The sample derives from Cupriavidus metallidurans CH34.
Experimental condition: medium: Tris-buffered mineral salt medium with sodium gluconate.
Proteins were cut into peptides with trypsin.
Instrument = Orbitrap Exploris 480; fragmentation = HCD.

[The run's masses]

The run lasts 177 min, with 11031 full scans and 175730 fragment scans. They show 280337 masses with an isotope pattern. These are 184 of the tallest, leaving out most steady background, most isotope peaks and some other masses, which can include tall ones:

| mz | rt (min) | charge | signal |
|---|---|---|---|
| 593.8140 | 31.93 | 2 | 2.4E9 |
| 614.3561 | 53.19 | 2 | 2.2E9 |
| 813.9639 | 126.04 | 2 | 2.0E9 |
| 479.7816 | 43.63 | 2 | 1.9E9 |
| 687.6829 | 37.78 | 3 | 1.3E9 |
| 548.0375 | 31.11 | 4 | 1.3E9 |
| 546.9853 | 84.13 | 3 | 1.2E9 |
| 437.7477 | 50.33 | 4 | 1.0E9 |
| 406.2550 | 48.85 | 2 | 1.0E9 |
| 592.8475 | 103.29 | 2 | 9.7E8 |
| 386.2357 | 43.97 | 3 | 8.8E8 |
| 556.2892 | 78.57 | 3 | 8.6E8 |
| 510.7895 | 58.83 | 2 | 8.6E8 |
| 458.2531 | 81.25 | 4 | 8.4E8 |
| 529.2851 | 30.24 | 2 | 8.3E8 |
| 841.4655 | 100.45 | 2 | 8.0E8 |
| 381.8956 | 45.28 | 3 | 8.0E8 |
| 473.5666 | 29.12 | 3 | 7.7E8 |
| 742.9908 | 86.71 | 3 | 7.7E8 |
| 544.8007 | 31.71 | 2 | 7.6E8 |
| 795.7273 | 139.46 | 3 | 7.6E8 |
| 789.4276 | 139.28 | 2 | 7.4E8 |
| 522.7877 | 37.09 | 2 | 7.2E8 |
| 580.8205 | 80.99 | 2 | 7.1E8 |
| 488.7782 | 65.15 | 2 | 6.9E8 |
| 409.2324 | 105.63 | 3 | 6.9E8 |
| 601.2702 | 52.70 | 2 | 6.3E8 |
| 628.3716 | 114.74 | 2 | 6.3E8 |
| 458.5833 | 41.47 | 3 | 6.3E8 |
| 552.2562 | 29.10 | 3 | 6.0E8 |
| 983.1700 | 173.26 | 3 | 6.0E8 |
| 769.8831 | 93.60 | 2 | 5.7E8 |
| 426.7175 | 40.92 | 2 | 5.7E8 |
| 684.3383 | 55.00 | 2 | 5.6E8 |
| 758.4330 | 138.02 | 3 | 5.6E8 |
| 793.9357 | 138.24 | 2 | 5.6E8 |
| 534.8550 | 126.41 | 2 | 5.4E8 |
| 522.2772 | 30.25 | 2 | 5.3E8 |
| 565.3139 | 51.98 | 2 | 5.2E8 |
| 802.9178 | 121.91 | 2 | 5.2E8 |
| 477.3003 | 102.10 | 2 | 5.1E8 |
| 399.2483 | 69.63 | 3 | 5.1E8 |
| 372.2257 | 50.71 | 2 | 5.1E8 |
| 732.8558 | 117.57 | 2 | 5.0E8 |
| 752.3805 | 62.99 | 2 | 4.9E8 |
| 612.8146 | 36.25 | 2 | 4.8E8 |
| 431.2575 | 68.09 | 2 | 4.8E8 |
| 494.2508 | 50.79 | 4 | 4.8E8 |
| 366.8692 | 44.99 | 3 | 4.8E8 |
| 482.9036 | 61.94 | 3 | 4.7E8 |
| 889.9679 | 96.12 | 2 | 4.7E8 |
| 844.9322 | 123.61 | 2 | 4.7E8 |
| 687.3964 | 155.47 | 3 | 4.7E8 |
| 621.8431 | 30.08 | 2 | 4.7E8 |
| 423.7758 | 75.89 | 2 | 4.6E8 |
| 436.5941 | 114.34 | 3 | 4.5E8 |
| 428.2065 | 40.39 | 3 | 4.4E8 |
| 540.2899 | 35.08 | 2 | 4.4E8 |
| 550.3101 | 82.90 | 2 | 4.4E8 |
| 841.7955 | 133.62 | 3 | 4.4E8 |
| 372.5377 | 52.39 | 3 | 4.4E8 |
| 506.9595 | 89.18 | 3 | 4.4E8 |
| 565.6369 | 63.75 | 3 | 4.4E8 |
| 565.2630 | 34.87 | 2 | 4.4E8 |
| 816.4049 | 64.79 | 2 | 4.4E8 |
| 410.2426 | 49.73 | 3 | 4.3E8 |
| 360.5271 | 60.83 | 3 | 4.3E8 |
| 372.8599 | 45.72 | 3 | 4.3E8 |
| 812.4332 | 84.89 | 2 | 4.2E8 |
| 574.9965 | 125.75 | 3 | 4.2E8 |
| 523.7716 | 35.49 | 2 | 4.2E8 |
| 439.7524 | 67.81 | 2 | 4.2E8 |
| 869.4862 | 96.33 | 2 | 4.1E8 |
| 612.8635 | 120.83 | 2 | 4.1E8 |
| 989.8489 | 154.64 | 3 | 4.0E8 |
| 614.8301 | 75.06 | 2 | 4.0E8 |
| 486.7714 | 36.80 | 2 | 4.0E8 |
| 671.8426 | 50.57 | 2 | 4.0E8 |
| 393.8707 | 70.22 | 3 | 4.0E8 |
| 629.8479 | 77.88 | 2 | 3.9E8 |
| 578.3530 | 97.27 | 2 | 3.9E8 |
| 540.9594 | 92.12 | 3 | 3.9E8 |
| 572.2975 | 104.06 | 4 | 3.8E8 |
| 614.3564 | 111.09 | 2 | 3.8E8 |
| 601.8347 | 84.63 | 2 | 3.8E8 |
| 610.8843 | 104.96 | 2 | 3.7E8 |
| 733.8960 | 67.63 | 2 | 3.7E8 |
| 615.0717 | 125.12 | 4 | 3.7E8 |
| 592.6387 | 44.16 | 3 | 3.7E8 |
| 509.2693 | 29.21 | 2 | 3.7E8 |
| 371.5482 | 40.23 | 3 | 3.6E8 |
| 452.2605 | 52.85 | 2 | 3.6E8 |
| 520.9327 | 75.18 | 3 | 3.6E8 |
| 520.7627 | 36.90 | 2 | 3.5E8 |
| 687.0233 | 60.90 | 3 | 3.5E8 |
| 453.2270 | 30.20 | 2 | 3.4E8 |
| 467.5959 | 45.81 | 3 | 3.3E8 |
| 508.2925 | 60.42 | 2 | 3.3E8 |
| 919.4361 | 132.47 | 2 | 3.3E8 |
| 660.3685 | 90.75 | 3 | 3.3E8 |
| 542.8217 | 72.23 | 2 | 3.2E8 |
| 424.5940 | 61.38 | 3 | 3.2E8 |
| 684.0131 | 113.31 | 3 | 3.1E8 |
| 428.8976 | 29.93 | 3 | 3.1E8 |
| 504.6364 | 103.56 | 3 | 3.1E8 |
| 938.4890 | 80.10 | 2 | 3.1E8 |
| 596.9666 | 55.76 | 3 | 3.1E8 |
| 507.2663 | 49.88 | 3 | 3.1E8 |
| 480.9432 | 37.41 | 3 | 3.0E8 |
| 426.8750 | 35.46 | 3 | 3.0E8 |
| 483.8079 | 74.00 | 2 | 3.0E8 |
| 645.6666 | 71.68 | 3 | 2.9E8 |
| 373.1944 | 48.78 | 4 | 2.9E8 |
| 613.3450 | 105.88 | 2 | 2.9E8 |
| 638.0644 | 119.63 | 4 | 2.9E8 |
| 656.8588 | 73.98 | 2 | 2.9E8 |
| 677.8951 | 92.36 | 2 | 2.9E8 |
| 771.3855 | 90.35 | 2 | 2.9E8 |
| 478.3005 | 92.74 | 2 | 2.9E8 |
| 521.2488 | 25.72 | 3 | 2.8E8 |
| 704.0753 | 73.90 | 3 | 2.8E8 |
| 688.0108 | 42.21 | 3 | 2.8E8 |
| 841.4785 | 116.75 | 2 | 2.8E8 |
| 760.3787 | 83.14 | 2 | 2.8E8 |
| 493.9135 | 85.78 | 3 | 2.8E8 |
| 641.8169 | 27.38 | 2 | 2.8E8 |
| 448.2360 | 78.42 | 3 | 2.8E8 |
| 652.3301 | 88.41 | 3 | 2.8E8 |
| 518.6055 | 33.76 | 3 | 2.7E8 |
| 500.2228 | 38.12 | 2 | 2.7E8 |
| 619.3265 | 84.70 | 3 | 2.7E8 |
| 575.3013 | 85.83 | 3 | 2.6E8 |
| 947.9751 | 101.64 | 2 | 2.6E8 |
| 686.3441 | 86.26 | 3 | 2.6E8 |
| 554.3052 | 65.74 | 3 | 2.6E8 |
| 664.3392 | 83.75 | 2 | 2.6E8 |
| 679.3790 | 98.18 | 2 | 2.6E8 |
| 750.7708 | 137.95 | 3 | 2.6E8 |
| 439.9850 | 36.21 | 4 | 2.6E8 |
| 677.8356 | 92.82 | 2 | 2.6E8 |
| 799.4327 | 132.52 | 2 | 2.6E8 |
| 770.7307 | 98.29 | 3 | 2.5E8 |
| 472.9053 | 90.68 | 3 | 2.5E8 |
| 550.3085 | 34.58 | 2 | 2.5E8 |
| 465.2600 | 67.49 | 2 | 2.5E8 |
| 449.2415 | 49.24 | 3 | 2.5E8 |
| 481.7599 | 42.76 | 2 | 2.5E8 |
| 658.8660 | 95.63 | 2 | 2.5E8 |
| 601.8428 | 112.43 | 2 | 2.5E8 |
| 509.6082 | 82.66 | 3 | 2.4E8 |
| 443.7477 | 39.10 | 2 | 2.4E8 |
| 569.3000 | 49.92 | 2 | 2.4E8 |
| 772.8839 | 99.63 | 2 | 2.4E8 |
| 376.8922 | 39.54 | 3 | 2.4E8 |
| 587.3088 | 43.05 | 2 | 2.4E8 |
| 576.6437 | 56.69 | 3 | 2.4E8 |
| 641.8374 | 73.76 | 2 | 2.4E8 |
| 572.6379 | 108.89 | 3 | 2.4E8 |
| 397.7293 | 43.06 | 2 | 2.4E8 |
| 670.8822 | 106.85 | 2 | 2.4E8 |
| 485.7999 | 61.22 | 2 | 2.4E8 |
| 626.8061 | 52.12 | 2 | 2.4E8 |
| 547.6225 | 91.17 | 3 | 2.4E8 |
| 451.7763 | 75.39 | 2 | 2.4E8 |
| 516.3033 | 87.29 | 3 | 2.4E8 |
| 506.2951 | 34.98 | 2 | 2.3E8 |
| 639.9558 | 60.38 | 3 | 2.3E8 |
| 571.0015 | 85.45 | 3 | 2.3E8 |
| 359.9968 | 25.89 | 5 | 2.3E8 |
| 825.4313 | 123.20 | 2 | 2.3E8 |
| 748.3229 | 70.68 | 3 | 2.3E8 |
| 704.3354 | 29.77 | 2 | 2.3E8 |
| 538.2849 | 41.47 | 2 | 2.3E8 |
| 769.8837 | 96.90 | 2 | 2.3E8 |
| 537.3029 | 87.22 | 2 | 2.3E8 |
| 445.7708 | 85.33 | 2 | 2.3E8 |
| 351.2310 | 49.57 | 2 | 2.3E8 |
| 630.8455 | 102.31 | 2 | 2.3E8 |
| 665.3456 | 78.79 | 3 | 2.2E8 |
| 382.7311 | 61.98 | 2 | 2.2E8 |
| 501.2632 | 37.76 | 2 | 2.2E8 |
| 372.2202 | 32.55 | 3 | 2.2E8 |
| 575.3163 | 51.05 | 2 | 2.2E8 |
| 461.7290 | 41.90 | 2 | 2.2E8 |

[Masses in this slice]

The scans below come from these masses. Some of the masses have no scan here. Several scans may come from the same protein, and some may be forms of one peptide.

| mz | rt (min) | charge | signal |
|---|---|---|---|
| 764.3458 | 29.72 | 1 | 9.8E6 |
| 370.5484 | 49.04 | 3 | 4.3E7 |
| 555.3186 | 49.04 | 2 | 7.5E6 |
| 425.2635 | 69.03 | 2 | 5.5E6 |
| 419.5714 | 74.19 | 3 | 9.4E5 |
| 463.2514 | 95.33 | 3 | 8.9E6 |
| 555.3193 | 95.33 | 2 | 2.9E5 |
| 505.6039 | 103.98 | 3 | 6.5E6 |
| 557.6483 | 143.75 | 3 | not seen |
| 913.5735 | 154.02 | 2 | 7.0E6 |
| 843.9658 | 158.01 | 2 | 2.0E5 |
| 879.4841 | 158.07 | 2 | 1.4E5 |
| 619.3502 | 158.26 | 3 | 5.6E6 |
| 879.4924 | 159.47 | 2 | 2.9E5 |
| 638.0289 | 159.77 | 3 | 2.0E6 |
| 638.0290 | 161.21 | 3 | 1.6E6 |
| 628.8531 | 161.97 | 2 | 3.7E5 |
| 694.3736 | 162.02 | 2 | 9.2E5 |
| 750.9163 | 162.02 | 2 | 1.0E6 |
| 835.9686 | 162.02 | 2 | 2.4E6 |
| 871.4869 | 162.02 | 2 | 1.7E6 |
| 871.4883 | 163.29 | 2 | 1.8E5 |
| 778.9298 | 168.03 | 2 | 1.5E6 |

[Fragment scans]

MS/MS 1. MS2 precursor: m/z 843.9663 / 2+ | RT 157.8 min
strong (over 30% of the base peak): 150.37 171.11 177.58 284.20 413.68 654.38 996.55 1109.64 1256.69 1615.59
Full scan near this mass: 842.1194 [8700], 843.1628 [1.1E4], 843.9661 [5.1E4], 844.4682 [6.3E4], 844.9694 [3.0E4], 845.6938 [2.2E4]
Putative peptide: GLLM[+15.9949]FINDIHSLGLK (prob. 90%)
Protein: ABC-type transporter, periplasmic component (Rmet_3518, Q1LHI6)
Peaks accounted for: 654.38 [y6]; 996.55 [y9 +NDI]; 1109.64 [y10 +I]; 1256.69 [y11 +F]; 171.11 [b2 +GL]; 284.20 [b3 +L]

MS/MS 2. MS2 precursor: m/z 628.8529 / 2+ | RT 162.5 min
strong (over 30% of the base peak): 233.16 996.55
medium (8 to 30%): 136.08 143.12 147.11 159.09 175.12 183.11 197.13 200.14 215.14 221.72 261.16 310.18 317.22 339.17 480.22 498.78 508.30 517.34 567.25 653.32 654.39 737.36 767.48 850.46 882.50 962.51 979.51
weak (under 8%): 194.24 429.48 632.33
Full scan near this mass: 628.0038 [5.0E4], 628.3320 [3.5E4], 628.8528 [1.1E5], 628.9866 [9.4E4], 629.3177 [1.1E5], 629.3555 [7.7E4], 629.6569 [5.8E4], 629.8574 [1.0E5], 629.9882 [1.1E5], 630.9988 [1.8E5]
Putative peptide: FINDIHSLGLK (prob. 99%)
Protein: ABC-type transporter, periplasmic component (Rmet_3518, Q1LHI6)
Peaks accounted for: 147.11 [y1 +K]; 317.22 [y3 +GL]; 517.34 [y5 +SL]; 654.39 [y6 +H]; 767.48 [y7 +I]; 882.50 [y8 +D]; 996.55 [y9 +N]; 498.78 [y9 2+]; 261.16 [b2 +FI]; 233.16 [a2]; 480.22 [NDIH internal]

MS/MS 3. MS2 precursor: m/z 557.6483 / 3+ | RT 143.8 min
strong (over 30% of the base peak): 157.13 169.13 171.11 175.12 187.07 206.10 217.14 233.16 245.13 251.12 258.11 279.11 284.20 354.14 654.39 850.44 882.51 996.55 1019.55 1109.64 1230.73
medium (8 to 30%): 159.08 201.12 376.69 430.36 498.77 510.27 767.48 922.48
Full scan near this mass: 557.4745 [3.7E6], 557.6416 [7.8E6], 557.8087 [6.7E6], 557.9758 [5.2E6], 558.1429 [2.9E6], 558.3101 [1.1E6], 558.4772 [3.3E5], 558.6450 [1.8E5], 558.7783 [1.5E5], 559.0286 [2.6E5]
Relative to scan 1, the neutral mass is about 15.99 Da lighter. Recurring here: scan 1's b2, b3, y6, y9 and y10.
Putative peptide: GLLMFINDIHSLGLK (prob. 99%)
Protein: ABC-type transporter, periplasmic component (Rmet_3518, Q1LHI6)
Peaks accounted for: 654.39 [y6]; 767.48 [y7 +I]; 882.51 [y8 +D]; 996.55 [y9 +N]; 498.77 [y9 2+]; 1109.64 [y10 +I]; 171.11 [b2 +GL]; 284.20 [b3 +L]

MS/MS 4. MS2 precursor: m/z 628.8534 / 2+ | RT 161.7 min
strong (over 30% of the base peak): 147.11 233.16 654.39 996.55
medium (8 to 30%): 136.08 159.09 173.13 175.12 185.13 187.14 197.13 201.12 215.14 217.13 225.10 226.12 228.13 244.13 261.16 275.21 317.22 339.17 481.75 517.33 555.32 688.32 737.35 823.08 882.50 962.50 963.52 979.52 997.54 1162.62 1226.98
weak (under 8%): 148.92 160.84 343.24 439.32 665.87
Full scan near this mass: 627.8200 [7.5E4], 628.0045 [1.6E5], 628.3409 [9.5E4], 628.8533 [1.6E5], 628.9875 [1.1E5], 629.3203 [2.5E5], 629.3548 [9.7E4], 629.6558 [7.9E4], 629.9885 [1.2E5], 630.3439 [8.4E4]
Same precursor as scan 2. Shared peaks include that scan's b2, y1, y3, y5, y6, y8 and y9.
Putative peptide: FINDIHSLGLK (prob. 99%)
Protein: ABC-type transporter, periplasmic component (Rmet_3518, Q1LHI6)
Peaks accounted for: 147.11 [y1 +K]; 317.22 [y3 +GL]; 517.33 [y5 +SL]; 654.39 [y6 +H]; 882.50 [y8 +DI]; 996.55 [y9 +N]; 555.32 [y10 2+ +I]; 261.16 [b2 +FI]; 233.16 [a2]; 173.13 [SL-CO internal]; 201.12 [SL internal]; 225.10 [HS internal]; 228.13 [IN internal]

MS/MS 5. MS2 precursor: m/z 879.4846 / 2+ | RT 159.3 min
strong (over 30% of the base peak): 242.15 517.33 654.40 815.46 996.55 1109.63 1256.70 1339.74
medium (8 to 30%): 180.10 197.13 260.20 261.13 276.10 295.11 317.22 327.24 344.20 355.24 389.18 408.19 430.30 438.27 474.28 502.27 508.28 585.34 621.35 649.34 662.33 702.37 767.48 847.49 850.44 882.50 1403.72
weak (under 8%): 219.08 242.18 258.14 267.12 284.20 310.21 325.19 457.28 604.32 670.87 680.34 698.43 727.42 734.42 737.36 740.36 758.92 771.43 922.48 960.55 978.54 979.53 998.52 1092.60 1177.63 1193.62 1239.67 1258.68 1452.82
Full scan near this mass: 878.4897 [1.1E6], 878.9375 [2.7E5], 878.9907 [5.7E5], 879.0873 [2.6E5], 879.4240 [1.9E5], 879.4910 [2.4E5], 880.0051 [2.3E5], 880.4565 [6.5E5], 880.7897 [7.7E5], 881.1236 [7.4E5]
Against scan 1, this peptide measures about 71.04 Da heavier. Shared peaks include scan 1's y6, y9, y10 and y11. Shifted by that mass: scan 1's b2 to 242.15 (b3 here), b3 to 355.24 (b4 here).
Putative peptide: AGLLM[+15.9949]FINDIHSLGLK (prob. 99%)
Protein: ABC-type transporter, periplasmic component (Rmet_3518, Q1LHI6)
Peaks accounted for: 260.20 [y2 +LK]; 317.22 [y3 +G]; 430.30 [y4 +L]; 517.33 [y5 +S]; 654.40 [y6 +H]; 767.48 [y7 +I]; 882.50 [y8 +D]; 996.55 [y9 +N]; 1109.63 [y10 +I]; 1256.70 [y11 +F]; 1403.72 [y12 +M[+15.9949]]; 702.37 [y12 2+]; 758.92 [y13 2+ +L]; 815.46 [y14 2+ +L]; 242.15 [b3 +AGL]; 355.24 [b4 +L]; 502.27 [b5 +M[+15.9949]]; 649.34 [b6 +F]; 978.54 [y9-H2O]; 979.53 [y9-NH3]; 1092.60 [y10-NH3]; 1239.67 [y11-NH3]; 1339.74 [y12-CH4SO]; 1452.82 [y13-CH4SO]; 438.27 [b5-CH4SO]; 585.34 [b6-CH4SO]; 698.43 [b7-CH4SO]; 1177.63 [b11-CH4SO]; 327.24 [a4]; 474.28 [a5]; 847.49 [precursor-CH4SO 2+]; 258.14 [SLG internal]; 261.13 [LM[+15.9949] internal]; 267.12 [M[+15.9949]F-CO internal]; 284.20 [GLL internal]; 295.11 [M[+15.9949]F internal]; 408.19 [LM[+15.9949]F internal]

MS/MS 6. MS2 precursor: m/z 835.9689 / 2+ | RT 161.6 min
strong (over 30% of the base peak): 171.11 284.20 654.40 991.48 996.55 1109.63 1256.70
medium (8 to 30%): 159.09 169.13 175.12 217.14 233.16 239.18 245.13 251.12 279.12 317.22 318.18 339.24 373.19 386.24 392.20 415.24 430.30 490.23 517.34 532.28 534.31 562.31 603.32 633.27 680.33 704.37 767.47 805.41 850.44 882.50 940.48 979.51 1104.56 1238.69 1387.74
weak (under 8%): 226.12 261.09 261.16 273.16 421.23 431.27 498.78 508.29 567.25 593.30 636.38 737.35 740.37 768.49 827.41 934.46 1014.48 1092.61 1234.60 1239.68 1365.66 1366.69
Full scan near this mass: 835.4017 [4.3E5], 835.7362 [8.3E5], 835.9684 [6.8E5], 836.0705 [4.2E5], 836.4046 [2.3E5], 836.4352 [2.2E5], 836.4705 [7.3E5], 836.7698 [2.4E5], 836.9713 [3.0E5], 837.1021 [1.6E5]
Same neutral mass as scan 3, in a different charge state, but 18 min later. The peaks in common include that scan's b2, b3, y6, y7, y8, y9, y9 2+ and y10.
Putative peptide: GLLMFINDIHSLGLK (prob. 99%)
Protein: ABC-type transporter, periplasmic component (Rmet_3518, Q1LHI6)
Peaks accounted for: 317.22 [y3 +GLK]; 430.30 [y4 +L]; 517.34 [y5 +S]; 654.40 [y6 +H]; 767.47 [y7 +I]; 882.50 [y8 +D]; 996.55 [y9 +N]; 498.78 [y9 2+]; 1109.63 [y10 +I]; 1256.70 [y11 +F]; 1387.74 [y12 +M]; 171.11 [b2 +GL]; 284.20 [b3 +L]; 415.24 [b4 +M]; 562.31 [b5 +F]; 636.38 [y6-H2O]; 979.51 [y9-NH3]; 1092.61 [y10-NH3]; 1238.69 [y11-H2O]; 1239.68 [y11-NH3]; 534.31 [a5]; 217.14 [LM-CO internal]; 233.16 [FI-CO internal]; 245.13 [LM internal]; 251.12 [MF-CO internal]; 261.16 [FI internal]; 279.12 [MF internal]; 392.20 [LMF internal]; 490.23 [FIND internal]

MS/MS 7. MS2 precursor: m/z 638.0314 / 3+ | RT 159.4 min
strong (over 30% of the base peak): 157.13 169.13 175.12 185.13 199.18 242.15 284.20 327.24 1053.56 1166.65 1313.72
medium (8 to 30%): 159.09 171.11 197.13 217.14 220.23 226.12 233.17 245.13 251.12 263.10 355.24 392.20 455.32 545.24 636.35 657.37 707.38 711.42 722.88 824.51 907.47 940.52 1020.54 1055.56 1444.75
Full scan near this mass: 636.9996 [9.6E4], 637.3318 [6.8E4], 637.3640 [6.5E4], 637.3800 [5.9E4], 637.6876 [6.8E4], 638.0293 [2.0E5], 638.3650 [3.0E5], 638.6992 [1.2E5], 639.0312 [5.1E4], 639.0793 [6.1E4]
Putative peptide: IAGLLMFINDIH[+57.0215]SLGLK (prob. 50%) or IAGLLMFINDIHSLGLK[+57.0215] (prob. 20%)
Protein: ABC-type transporter, periplasmic component (Rmet_3518, Q1LHI6), if the peptide is right
Fragments explained for the first candidate: 711.42 [y6]; 824.51 [y7 +I]; 1053.56 [y9 +ND]; 1166.65 [y10 +I]; 1313.72 [y11 +F]; 657.37 [y11 2+]; 1444.75 [y12 +M]; 722.88 [y12 2+]; 185.13 [b2 +IA]; 242.15 [b3 +G]; 355.24 [b4 +L]; 157.13 [a2]; 327.24 [a4]; 171.11 [GL internal]; 217.14 [LM-CO internal]; 245.13 [LM internal]; 284.20 [GLL internal]; 392.20 [LMF internal]

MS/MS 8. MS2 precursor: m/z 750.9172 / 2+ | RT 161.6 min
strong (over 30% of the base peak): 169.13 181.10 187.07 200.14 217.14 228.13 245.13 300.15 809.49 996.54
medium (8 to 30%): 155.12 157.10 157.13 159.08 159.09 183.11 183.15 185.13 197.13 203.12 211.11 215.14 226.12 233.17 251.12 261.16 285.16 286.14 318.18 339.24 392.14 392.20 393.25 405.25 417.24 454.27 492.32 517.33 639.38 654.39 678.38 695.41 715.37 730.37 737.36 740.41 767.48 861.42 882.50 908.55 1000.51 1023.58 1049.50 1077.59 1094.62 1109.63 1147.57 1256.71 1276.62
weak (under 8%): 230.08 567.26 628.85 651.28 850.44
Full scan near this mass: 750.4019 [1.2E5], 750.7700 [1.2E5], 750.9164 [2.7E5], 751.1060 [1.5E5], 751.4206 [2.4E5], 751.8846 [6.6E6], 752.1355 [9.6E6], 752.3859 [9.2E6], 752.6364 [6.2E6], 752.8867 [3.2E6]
Against scan 3, the neutral mass is about 170.10 Da lighter. The peaks in common include scan 3's y6, y7, y8, y9 and y10.
Putative peptide: LMFINDIHSLGLK (prob. 99%)
Protein: ABC-type transporter, periplasmic component (Rmet_3518, Q1LHI6)
Peaks accounted for: 517.33 [y5]; 654.39 [y6 +H]; 767.48 [y7 +I]; 882.50 [y8 +D]; 996.54 [y9 +N]; 1109.63 [y10 +I]; 1256.71 [y11 +F]; 628.85 [y11 2+]; 245.13 [b2 +LM]; 392.20 [b3 +F]; 217.14 [a2]

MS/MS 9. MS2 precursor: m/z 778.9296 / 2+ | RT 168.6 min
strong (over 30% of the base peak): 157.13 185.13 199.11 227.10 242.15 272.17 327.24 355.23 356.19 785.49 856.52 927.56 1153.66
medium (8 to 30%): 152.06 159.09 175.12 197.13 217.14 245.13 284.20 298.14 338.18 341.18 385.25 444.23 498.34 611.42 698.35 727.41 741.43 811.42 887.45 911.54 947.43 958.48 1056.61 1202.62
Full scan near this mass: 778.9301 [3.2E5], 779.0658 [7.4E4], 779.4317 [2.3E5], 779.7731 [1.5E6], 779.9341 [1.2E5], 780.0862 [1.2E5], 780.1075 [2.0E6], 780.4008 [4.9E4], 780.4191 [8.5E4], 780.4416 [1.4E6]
Putative peptide: IAGLLMFINDIHSL (prob. 99%)
Protein: ABC-type transporter, periplasmic component (Rmet_3518, Q1LHI6)
Peaks accounted for: 356.19 [y3 +HSL]; 698.35 [y6 +NDI]; 1202.62 [y10]; 185.13 [b2 +IA]; 242.15 [b3 +G]; 355.23 [b4 +L]; 338.18 [y3-H2O]; 157.13 [a2]; 327.24 [a4]

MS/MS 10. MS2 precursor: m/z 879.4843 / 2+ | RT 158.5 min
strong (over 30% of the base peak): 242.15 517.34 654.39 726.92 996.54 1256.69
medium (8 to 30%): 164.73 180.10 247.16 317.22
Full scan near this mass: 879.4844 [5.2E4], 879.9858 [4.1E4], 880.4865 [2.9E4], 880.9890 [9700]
The same precursor as scan 5. Shared peaks include scan 5's b3, y3, y5, y6, y9 and y11.
Putative peptide: AGLLM[+15.9949]FINDIHSLGLK (prob. 90%)
Protein: ABC-type transporter, periplasmic component (Rmet_3518, Q1LHI6)
Peaks accounted for: 317.22 [y3 +GLK]; 517.34 [y5 +SL]; 654.39 [y6 +H]; 996.54 [y9 +NDI]; 1256.69 [y11 +FI]; 242.15 [b3 +AGL]

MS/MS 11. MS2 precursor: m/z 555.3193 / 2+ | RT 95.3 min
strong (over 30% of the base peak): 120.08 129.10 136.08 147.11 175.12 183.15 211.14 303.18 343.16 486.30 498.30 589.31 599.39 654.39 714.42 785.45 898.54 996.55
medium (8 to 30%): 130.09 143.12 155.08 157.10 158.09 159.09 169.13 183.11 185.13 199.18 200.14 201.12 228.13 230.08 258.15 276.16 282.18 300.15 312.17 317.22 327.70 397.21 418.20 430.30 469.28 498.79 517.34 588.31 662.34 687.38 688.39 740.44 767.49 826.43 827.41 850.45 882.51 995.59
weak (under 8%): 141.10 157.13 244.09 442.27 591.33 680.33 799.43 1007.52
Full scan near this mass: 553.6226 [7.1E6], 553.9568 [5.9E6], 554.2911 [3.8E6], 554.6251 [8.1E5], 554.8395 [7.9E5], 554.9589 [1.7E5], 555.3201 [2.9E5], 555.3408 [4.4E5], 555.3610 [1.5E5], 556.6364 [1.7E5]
Against scan 2, this peptide measures about 147.07 Da lighter. Recurring here: that scan's y1, y3, y5, y6, y7, y8 and y9.
Putative peptide: INDIHSLGLK (prob. 99%)
Protein: ABC-type transporter, periplasmic component (Rmet_3518, Q1LHI6)
Peaks accounted for: 147.11 [y1 +K]; 317.22 [y3 +GL]; 430.30 [y4 +L]; 517.34 [y5 +S]; 654.39 [y6 +H]; 327.70 [y6 2+]; 767.49 [y7 +I]; 882.51 [y8 +D]; 996.55 [y9 +N]; 228.13 [b2 +IN]; 343.16 [b3 +D]; 680.33 [b6 +IHS]; 397.21 [b7 2+ +L]; 850.45 [b8 +G]; 129.10 [y1-H2O]; 130.09 [y1-NH3]; 200.14 [a2]; 258.15 [SLG internal]

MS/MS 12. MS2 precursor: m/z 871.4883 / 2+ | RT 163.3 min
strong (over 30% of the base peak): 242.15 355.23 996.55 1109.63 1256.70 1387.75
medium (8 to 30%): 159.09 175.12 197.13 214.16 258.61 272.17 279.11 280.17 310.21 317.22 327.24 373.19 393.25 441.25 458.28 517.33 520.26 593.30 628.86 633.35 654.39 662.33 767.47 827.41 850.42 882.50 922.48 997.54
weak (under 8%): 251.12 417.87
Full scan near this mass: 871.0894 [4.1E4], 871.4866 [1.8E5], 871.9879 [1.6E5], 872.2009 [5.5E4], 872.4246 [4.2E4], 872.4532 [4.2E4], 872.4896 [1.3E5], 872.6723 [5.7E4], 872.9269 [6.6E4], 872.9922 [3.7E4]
Compared with scan 10, this peptide measures about 15.99 Da lighter. Shared peaks include scan 10's b3, y3, y5, y6, y9 and y11.
Putative peptide: AGLLMFINDIHSLGLK (prob. 99%)
Protein: ABC-type transporter, periplasmic component (Rmet_3518, Q1LHI6)
Peaks accounted for: 317.22 [y3 +GLK]; 517.33 [y5 +SL]; 654.39 [y6 +H]; 767.47 [y7 +I]; 882.50 [y8 +D]; 996.55 [y9 +N]; 1109.63 [y10 +I]; 1256.70 [y11 +F]; 628.86 [y11 2+]; 1387.75 [y12 +M]; 242.15 [b3 +AGL]; 355.23 [b4 +L]; 633.35 [b6 +MF]; 214.16 [a3]; 327.24 [a4]; 251.12 [MF-CO internal]; 279.11 [MF internal]

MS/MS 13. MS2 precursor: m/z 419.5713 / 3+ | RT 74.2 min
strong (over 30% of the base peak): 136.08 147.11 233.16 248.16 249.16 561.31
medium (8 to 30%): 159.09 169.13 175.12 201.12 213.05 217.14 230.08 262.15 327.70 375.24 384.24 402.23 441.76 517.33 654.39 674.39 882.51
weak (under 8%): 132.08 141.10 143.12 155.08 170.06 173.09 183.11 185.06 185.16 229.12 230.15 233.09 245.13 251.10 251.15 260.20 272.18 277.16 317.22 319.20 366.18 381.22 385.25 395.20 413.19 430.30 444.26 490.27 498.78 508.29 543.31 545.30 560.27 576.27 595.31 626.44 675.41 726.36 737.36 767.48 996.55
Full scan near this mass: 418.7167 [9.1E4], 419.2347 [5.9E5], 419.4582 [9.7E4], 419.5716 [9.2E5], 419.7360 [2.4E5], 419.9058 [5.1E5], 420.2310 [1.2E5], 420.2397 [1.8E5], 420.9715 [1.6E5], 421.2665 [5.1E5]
The same neutral mass as scan 4, at another charge, but 87 min earlier. The peaks in common include that scan's y1, y3, y5, y6, y8 and y9.
Putative peptide: FINDIHSLGLK (prob. 99%)
Protein: ABC-type transporter, periplasmic component (Rmet_3518, Q1LHI6)
Peaks accounted for: 147.11 [y1 +K]; 260.20 [y2 +L]; 317.22 [y3 +G]; 430.30 [y4 +L]; 517.33 [y5 +S]; 654.39 [y6 +H]; 327.70 [y6 2+]; 767.48 [y7 +I]; 384.24 [y7 2+]; 882.51 [y8 +D]; 441.76 [y8 2+]; 996.55 [y9 +N]; 498.78 [y9 2+]; 375.24 [y7-H2O 2+]; 233.16 [a2]; 395.20 [HSLG internal]

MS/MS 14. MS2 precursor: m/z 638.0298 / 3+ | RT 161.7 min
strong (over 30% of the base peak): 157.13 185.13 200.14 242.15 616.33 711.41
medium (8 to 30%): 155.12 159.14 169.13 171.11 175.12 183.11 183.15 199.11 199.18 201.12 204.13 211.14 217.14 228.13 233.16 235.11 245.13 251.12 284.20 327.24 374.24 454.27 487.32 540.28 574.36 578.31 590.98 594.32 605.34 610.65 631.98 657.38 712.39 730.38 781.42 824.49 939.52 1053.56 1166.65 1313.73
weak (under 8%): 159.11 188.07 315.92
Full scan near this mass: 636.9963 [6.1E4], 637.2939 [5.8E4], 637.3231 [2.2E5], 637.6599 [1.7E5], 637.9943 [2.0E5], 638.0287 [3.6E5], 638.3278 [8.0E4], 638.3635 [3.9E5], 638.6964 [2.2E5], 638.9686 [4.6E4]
Putative peptide: none found

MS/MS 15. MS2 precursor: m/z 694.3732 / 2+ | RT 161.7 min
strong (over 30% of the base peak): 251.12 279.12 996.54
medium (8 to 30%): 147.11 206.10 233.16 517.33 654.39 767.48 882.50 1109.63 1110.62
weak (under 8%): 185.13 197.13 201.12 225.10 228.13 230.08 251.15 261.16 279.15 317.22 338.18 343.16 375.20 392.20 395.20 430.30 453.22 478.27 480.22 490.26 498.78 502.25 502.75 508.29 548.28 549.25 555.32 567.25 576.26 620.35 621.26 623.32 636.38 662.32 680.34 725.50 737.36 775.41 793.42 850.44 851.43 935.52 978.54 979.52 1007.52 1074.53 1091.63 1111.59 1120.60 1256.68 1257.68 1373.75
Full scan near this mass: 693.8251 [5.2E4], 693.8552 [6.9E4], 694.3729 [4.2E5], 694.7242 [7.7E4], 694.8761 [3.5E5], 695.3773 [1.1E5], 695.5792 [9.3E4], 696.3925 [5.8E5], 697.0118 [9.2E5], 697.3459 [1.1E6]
Against scan 8, this peptide measures about 113.09 Da lighter. The two peak together, so the shorter may have broken off the longer in the ion source. Shared peaks include that scan's y5, y6, y7, y8, y9 and y10. Shifted by that mass: scan 8's b3 to 279.12 (b2 here).
Putative peptide: MFINDIHSLGLK (prob. 99%)
Protein: ABC-type transporter, periplasmic component (Rmet_3518, Q1LHI6)
Peaks accounted for: 147.11 [y1 +K]; 317.22 [y3 +GL]; 430.30 [y4 +L]; 517.33 [y5 +S]; 654.39 [y6 +H]; 767.48 [y7 +I]; 882.50 [y8 +D]; 996.54 [y9 +N]; 498.78 [y9 2+]; 1109.63 [y10 +I]; 555.32 [y10 2+]; 279.12 [b2 +MF]; 392.20 [b3 +I]; 621.26 [b5 +ND]; 636.38 [y6-H2O]; 978.54 [y9-H2O]; 979.52 [y9-NH3]; 1091.63 [y10-H2O]; 620.35 [y11-NH3 2+]; 251.12 [a2]; 201.12 [SL internal]; 225.10 [HS internal]; 228.13 [IN internal]; 230.08 [ND internal]; 233.16 [FI-CO internal]; 251.15 [IH internal]; 261.16 [FI internal]; 338.18 [IHS internal]; 343.16 [IND internal]; 375.20 [FIN internal]; 395.20 [HSLG internal]; 480.22 [NDIH internal]

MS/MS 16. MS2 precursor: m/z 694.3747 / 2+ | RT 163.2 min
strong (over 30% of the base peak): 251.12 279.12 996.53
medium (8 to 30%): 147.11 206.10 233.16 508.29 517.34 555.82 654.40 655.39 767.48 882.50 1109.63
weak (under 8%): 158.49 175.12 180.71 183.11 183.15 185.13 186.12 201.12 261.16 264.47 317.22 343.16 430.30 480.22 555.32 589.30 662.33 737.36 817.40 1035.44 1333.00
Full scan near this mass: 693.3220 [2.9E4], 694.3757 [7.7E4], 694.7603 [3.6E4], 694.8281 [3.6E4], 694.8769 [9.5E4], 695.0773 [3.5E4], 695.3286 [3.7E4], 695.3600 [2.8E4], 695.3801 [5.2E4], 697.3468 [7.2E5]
The same precursor as scan 15, but 2 min later. The peaks in common include that scan's y4, y5, y6, y7, y8, y9, y10 and y10 2+.
Putative peptide: MFINDIHSLGLK (prob. 99%)
Protein: ABC-type transporter, periplasmic component (Rmet_3518, Q1LHI6)
Peaks accounted for: 147.11 [y1 +K]; 317.22 [y3 +GL]; 430.30 [y4 +L]; 517.34 [y5 +S]; 654.40 [y6 +H]; 767.48 [y7 +I]; 882.50 [y8 +D]; 996.53 [y9 +N]; 1109.63 [y10 +I]; 555.32 [y10 2+]; 279.12 [b2 +MF]; 251.12 [a2]; 183.11 [SL-H2O internal]; 201.12 [SL internal]; 233.16 [FI-CO internal]; 261.16 [FI internal]; 343.16 [IND internal]

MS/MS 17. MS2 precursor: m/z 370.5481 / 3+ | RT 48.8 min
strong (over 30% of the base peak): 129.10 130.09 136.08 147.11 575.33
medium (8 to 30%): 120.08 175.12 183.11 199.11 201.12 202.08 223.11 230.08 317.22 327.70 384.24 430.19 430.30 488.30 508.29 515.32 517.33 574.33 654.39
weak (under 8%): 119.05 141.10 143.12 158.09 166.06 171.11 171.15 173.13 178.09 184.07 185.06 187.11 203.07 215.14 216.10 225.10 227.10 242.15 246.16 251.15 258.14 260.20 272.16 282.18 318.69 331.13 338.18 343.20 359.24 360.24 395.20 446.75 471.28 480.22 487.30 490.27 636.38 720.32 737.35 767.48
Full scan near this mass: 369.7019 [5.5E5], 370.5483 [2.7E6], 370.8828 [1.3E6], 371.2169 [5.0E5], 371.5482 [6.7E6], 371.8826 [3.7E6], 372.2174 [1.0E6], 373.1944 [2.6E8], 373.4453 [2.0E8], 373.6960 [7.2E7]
The same neutral mass as scan 11, in a different charge state, but 47 min earlier. Recurring here: scan 11's y1, y3, y4, y5, y6, y6 2+ and y7.
Putative peptide: INDIHSLGLK (prob. 99%)
Protein: ABC-type transporter, periplasmic component (Rmet_3518, Q1LHI6)
Peaks accounted for: 147.11 [y1 +K]; 260.20 [y2 +L]; 317.22 [y3 +G]; 430.30 [y4 +L]; 517.33 [y5 +S]; 654.39 [y6 +H]; 327.70 [y6 2+]; 767.48 [y7 +I]; 384.24 [y7 2+]; 129.10 [y1-H2O]; 130.09 [y1-NH3]; 636.38 [y6-H2O]; 318.69 [y6-H2O 2+]; 338.18 [IHS internal]; 395.20 [HSLG internal]; 480.22 [NDIH internal]

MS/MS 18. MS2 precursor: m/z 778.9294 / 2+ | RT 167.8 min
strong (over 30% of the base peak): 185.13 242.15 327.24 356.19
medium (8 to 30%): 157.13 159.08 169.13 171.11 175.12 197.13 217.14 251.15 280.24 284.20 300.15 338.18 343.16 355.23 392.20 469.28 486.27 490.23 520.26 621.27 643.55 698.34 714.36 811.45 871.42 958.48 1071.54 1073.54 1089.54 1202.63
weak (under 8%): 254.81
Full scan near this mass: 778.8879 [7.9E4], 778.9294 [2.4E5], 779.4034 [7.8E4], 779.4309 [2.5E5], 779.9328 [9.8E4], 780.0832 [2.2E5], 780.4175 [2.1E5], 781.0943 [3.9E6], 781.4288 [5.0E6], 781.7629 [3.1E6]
Same precursor as scan 9. Recurring here: that scan's b2, b3, b4, y3, y6 and y10.
Putative peptide: IAGLLMFINDIHSL (prob. 99%)
Protein: ABC-type transporter, periplasmic component (Rmet_3518, Q1LHI6)
Peaks accounted for: 356.19 [y3 +HSL]; 469.28 [y4 +I]; 698.34 [y6 +ND]; 958.48 [y8 +FI]; 1089.54 [y9 +M]; 1202.63 [y10 +L]; 185.13 [b2 +IA]; 242.15 [b3 +G]; 355.23 [b4 +L]; 338.18 [y3-H2O]; 1071.54 [b10-NH3]; 157.13 [a2]; 327.24 [a4]; 171.11 [GL internal]; 251.15 [IH internal]; 284.20 [GLL internal]; 343.16 [IND internal]; 392.20 [LMF internal]

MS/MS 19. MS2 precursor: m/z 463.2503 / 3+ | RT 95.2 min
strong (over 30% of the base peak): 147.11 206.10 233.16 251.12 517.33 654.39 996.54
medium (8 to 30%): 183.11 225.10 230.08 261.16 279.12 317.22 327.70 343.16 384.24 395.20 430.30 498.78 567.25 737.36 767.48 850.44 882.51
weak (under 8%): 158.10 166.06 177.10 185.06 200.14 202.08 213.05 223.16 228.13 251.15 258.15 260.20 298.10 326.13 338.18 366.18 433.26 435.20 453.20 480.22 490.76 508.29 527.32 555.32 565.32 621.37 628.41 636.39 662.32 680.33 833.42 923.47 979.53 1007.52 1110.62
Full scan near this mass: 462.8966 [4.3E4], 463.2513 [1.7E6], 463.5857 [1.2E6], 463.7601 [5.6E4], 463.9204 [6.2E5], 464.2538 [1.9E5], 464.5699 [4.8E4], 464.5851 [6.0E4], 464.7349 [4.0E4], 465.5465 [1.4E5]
The same neutral mass as scan 15, in a different charge state, but 66 min earlier. The peaks in common include scan 15's y4, y5, y6, y7, y8, y9, y9 2+ and y10 2+.
Putative peptide: MFINDIHSLGLK (prob. 99%)
Protein: ABC-type transporter, periplasmic component (Rmet_3518, Q1LHI6)
Peaks accounted for: 147.11 [y1 +K]; 260.20 [y2 +L]; 317.22 [y3 +G]; 430.30 [y4 +L]; 517.33 [y5 +S]; 654.39 [y6 +H]; 327.70 [y6 2+]; 767.48 [y7 +I]; 384.24 [y7 2+]; 882.51 [y8 +D]; 996.54 [y9 +N]; 498.78 [y9 2+]; 555.32 [y10 2+ +I]; 279.12 [b2 +MF]; 636.39 [y6-H2O]; 979.53 [y9-NH3]; 251.12 [a2]; 200.14 [IN-CO internal]; 202.08 [ND-CO internal]; 223.16 [IH-CO internal]; 225.10 [HS internal]; 228.13 [IN internal]; 230.08 [ND internal]; 233.16 [FI-CO internal]; 251.15 [IH internal]; 258.15 [SLG internal]; 261.16 [FI internal]; 338.18 [IHS internal]; 343.16 [IND internal]; 366.18 [DIH internal]; 395.20 [HSLG internal]; 480.22 [NDIH internal]

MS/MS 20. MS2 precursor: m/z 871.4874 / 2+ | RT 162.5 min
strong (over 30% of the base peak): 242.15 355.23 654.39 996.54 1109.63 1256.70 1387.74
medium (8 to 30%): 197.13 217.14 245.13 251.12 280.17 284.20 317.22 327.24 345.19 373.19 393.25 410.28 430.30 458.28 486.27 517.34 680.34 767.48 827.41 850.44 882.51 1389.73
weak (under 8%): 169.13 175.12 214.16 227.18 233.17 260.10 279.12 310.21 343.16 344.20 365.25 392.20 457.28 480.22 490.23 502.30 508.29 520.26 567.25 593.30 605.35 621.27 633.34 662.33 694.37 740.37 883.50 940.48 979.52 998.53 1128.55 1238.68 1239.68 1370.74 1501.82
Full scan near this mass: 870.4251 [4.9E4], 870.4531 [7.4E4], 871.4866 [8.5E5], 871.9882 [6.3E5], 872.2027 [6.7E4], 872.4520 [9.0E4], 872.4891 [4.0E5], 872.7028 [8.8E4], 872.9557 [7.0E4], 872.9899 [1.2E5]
The same precursor as scan 12. Shared peaks include that scan's y5, y6, y7, y8, y9, y10, y11 and y12.
Putative peptide: AGLLMFINDIHSLGLK (prob. 99%)
Protein: ABC-type transporter, periplasmic component (Rmet_3518, Q1LHI6)
Peaks accounted for: 317.22 [y3 +GLK]; 430.30 [y4 +L]; 517.34 [y5 +S]; 654.39 [y6 +H]; 767.48 [y7 +I]; 882.51 [y8 +D]; 996.54 [y9 +N]; 1109.63 [y10 +I]; 1256.70 [y11 +F]; 1387.74 [y12 +M]; 694.37 [y12 2+]; 242.15 [b3 +AGL]; 355.23 [b4 +L]; 486.27 [b5 +M]; 633.34 [b6 +F]; 979.52 [y9-NH3]; 1238.68 [y11-H2O]; 1239.68 [y11-NH3]; 214.16 [a3]; 327.24 [a4]; 458.28 [a5]; 605.35 [a6]; 217.14 [LM-CO internal]; 227.18 [LL internal]; 245.13 [LM internal]; 251.12 [MF-CO internal]; 279.12 [MF internal]; 284.20 [GLL internal]; 343.16 [IND internal]; 392.20 [LMF internal]; 480.22 [NDIH internal]; 490.23 [FIND internal]

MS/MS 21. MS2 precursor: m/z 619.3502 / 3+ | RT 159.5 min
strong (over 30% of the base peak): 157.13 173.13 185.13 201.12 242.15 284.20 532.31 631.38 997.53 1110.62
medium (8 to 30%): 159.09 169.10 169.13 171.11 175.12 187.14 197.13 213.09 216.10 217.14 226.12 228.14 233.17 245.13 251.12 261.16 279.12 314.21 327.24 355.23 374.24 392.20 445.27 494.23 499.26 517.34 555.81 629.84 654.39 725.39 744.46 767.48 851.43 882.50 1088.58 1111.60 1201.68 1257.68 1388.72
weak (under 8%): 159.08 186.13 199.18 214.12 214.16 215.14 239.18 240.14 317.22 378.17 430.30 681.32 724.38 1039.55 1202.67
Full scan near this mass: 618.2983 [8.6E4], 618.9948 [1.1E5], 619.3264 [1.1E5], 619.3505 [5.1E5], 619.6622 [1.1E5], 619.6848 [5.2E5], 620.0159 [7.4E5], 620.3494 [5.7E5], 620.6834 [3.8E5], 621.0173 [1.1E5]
Against scan 12, this peptide measures about 114.07 Da heavier. The peaks in common include scan 12's y3, y5, y6, y7 and y8. Moved by the same mass: scan 12's y9 to 1110.62 (y10 here).
Putative peptide: IAGLLMFIN[+0.9840]DIHSLGLK (prob. 99%)
Protein: ABC-type transporter, periplasmic component (Rmet_3518, Q1LHI6)
Peaks accounted for: 317.22 [y3 +GLK]; 430.30 [y4 +L]; 517.34 [y5 +S]; 654.39 [y6 +H]; 767.48 [y7 +I]; 882.50 [y8 +D]; 997.53 [y9 +N[+0.9840]]; 499.26 [y9 2+]; 1110.62 [y10 +I]; 555.81 [y10 2+]; 1257.68 [y11 +F]; 1388.72 [y12 +M]; 185.13 [b2 +IA]; 242.15 [b3 +G]; 355.23 [b4 +L]; 1202.67 [b11]; 157.13 [a2]; 214.16 [a3]; 327.24 [a4]; 284.20 [GLL internal]; 392.20 [LMF internal]

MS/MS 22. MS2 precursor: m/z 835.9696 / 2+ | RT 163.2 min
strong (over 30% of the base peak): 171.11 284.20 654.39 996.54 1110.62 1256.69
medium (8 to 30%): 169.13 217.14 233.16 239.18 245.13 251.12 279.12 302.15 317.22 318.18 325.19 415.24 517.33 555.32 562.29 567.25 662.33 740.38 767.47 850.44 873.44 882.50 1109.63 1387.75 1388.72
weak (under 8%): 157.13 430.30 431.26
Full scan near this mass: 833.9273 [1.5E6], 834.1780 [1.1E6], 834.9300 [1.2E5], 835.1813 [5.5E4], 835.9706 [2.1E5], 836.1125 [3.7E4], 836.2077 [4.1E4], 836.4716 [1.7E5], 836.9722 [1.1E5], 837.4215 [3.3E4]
The same precursor as scan 6, but 2 min later. The peaks in common include that scan's y5, y6, y7, y8, y9, y10, y11 and y12.
Putative peptide: GLLMFINDIHSLGLK (prob. 99%)
Protein: ABC-type transporter, periplasmic component (Rmet_3518, Q1LHI6)
Peaks accounted for: 317.22 [y3 +GLK]; 430.30 [y4 +L]; 517.33 [y5 +S]; 654.39 [y6 +H]; 767.47 [y7 +I]; 882.50 [y8 +D]; 996.54 [y9 +N]; 1109.63 [y10 +I]; 555.32 [y10 2+]; 1256.69 [y11 +F]; 1387.75 [y12 +M]; 171.11 [b2 +GL]; 284.20 [b3 +L]; 415.24 [b4 +M]; 217.14 [LM-CO internal]; 245.13 [LM internal]; 251.12 [MF-CO internal]; 279.12 [MF internal]

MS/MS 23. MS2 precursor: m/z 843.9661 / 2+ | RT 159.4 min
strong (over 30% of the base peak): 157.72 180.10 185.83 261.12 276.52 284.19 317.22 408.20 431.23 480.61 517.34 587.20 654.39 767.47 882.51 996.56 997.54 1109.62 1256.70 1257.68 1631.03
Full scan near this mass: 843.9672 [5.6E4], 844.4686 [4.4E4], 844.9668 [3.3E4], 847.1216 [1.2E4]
Same precursor as scan 1, but 2 min later. Shared peaks include scan 1's b3, y6, y9, y10 and y11.
Putative peptide: GLLM[+15.9949]FINDIHSLGLK (prob. 99%)
Protein: ABC-type transporter, periplasmic component (Rmet_3518, Q1LHI6)
Peaks accounted for: 317.22 [y3 +GLK]; 517.34 [y5 +SL]; 654.39 [y6 +H]; 767.47 [y7 +I]; 882.51 [y8 +D]; 996.56 [y9 +N]; 1109.62 [y10 +I]; 1256.70 [y11 +F]; 284.19 [b3 +GLL]; 431.23 [b4 +M[+15.9949]]

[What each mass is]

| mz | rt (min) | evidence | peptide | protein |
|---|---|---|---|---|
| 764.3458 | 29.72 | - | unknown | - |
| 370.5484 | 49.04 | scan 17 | INDIHSLGLK | ABC-type transporter, periplasmic component (Q1LHI6) |
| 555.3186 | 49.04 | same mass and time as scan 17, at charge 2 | INDIHSLGLK | ABC-type transporter, periplasmic component (Q1LHI6) |
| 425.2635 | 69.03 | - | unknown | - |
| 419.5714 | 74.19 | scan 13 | FINDIHSLGLK | ABC-type transporter, periplasmic component (Q1LHI6) |
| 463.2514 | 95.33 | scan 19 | MFINDIHSLGLK | ABC-type transporter, periplasmic component (Q1LHI6) |
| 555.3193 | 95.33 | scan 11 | INDIHSLGLK | ABC-type transporter, periplasmic component (Q1LHI6) |
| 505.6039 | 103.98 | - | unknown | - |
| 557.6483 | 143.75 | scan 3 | GLLMFINDIHSLGLK | ABC-type transporter, periplasmic component (Q1LHI6) |
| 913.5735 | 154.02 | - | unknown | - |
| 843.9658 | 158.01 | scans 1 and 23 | GLLM[+15.9949]FINDIHSLGLK | ABC-type transporter, periplasmic component (Q1LHI6) |
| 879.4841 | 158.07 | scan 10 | AGLLM[+15.9949]FINDIHSLGLK | ABC-type transporter, periplasmic component (Q1LHI6) |
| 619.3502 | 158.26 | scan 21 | IAGLLMFIN[+0.9840]DIHSLGLK | ABC-type transporter, periplasmic component (Q1LHI6) |
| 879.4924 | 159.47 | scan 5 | AGLLM[+15.9949]FINDIHSLGLK | ABC-type transporter, periplasmic component (Q1LHI6) |
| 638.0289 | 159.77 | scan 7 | IAGLLMFINDIH[+57.0215]SLGLK (only a guess) | ABC-type transporter, periplasmic component (Q1LHI6), if the peptide is right |
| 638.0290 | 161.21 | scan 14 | unknown | - |
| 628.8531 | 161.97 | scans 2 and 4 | FINDIHSLGLK | ABC-type transporter, periplasmic component (Q1LHI6) |
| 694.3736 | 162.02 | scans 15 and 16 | MFINDIHSLGLK | ABC-type transporter, periplasmic component (Q1LHI6) |
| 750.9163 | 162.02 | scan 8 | LMFINDIHSLGLK | ABC-type transporter, periplasmic component (Q1LHI6) |
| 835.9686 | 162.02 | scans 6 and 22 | GLLMFINDIHSLGLK | ABC-type transporter, periplasmic component (Q1LHI6) |
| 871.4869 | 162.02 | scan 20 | AGLLMFINDIHSLGLK | ABC-type transporter, periplasmic component (Q1LHI6) |
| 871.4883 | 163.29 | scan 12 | AGLLMFINDIHSLGLK | ABC-type transporter, periplasmic component (Q1LHI6) |
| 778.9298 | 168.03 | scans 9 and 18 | IAGLLMFINDIHSL | ABC-type transporter, periplasmic component (Q1LHI6) |

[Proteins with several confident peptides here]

- Scans 1, 2, 3, 4, 5, 6, 8, 9, 10, 11, 12, 13, 15, 16, 17, 18, 19, 20, 21, 22 and 23: 8 peptides of ABC-type transporter, periplasmic component (Rmet_3518, Q1LHI6). These scans cover residues 252-268 of its 402 residues. Scan 7 may belong here too.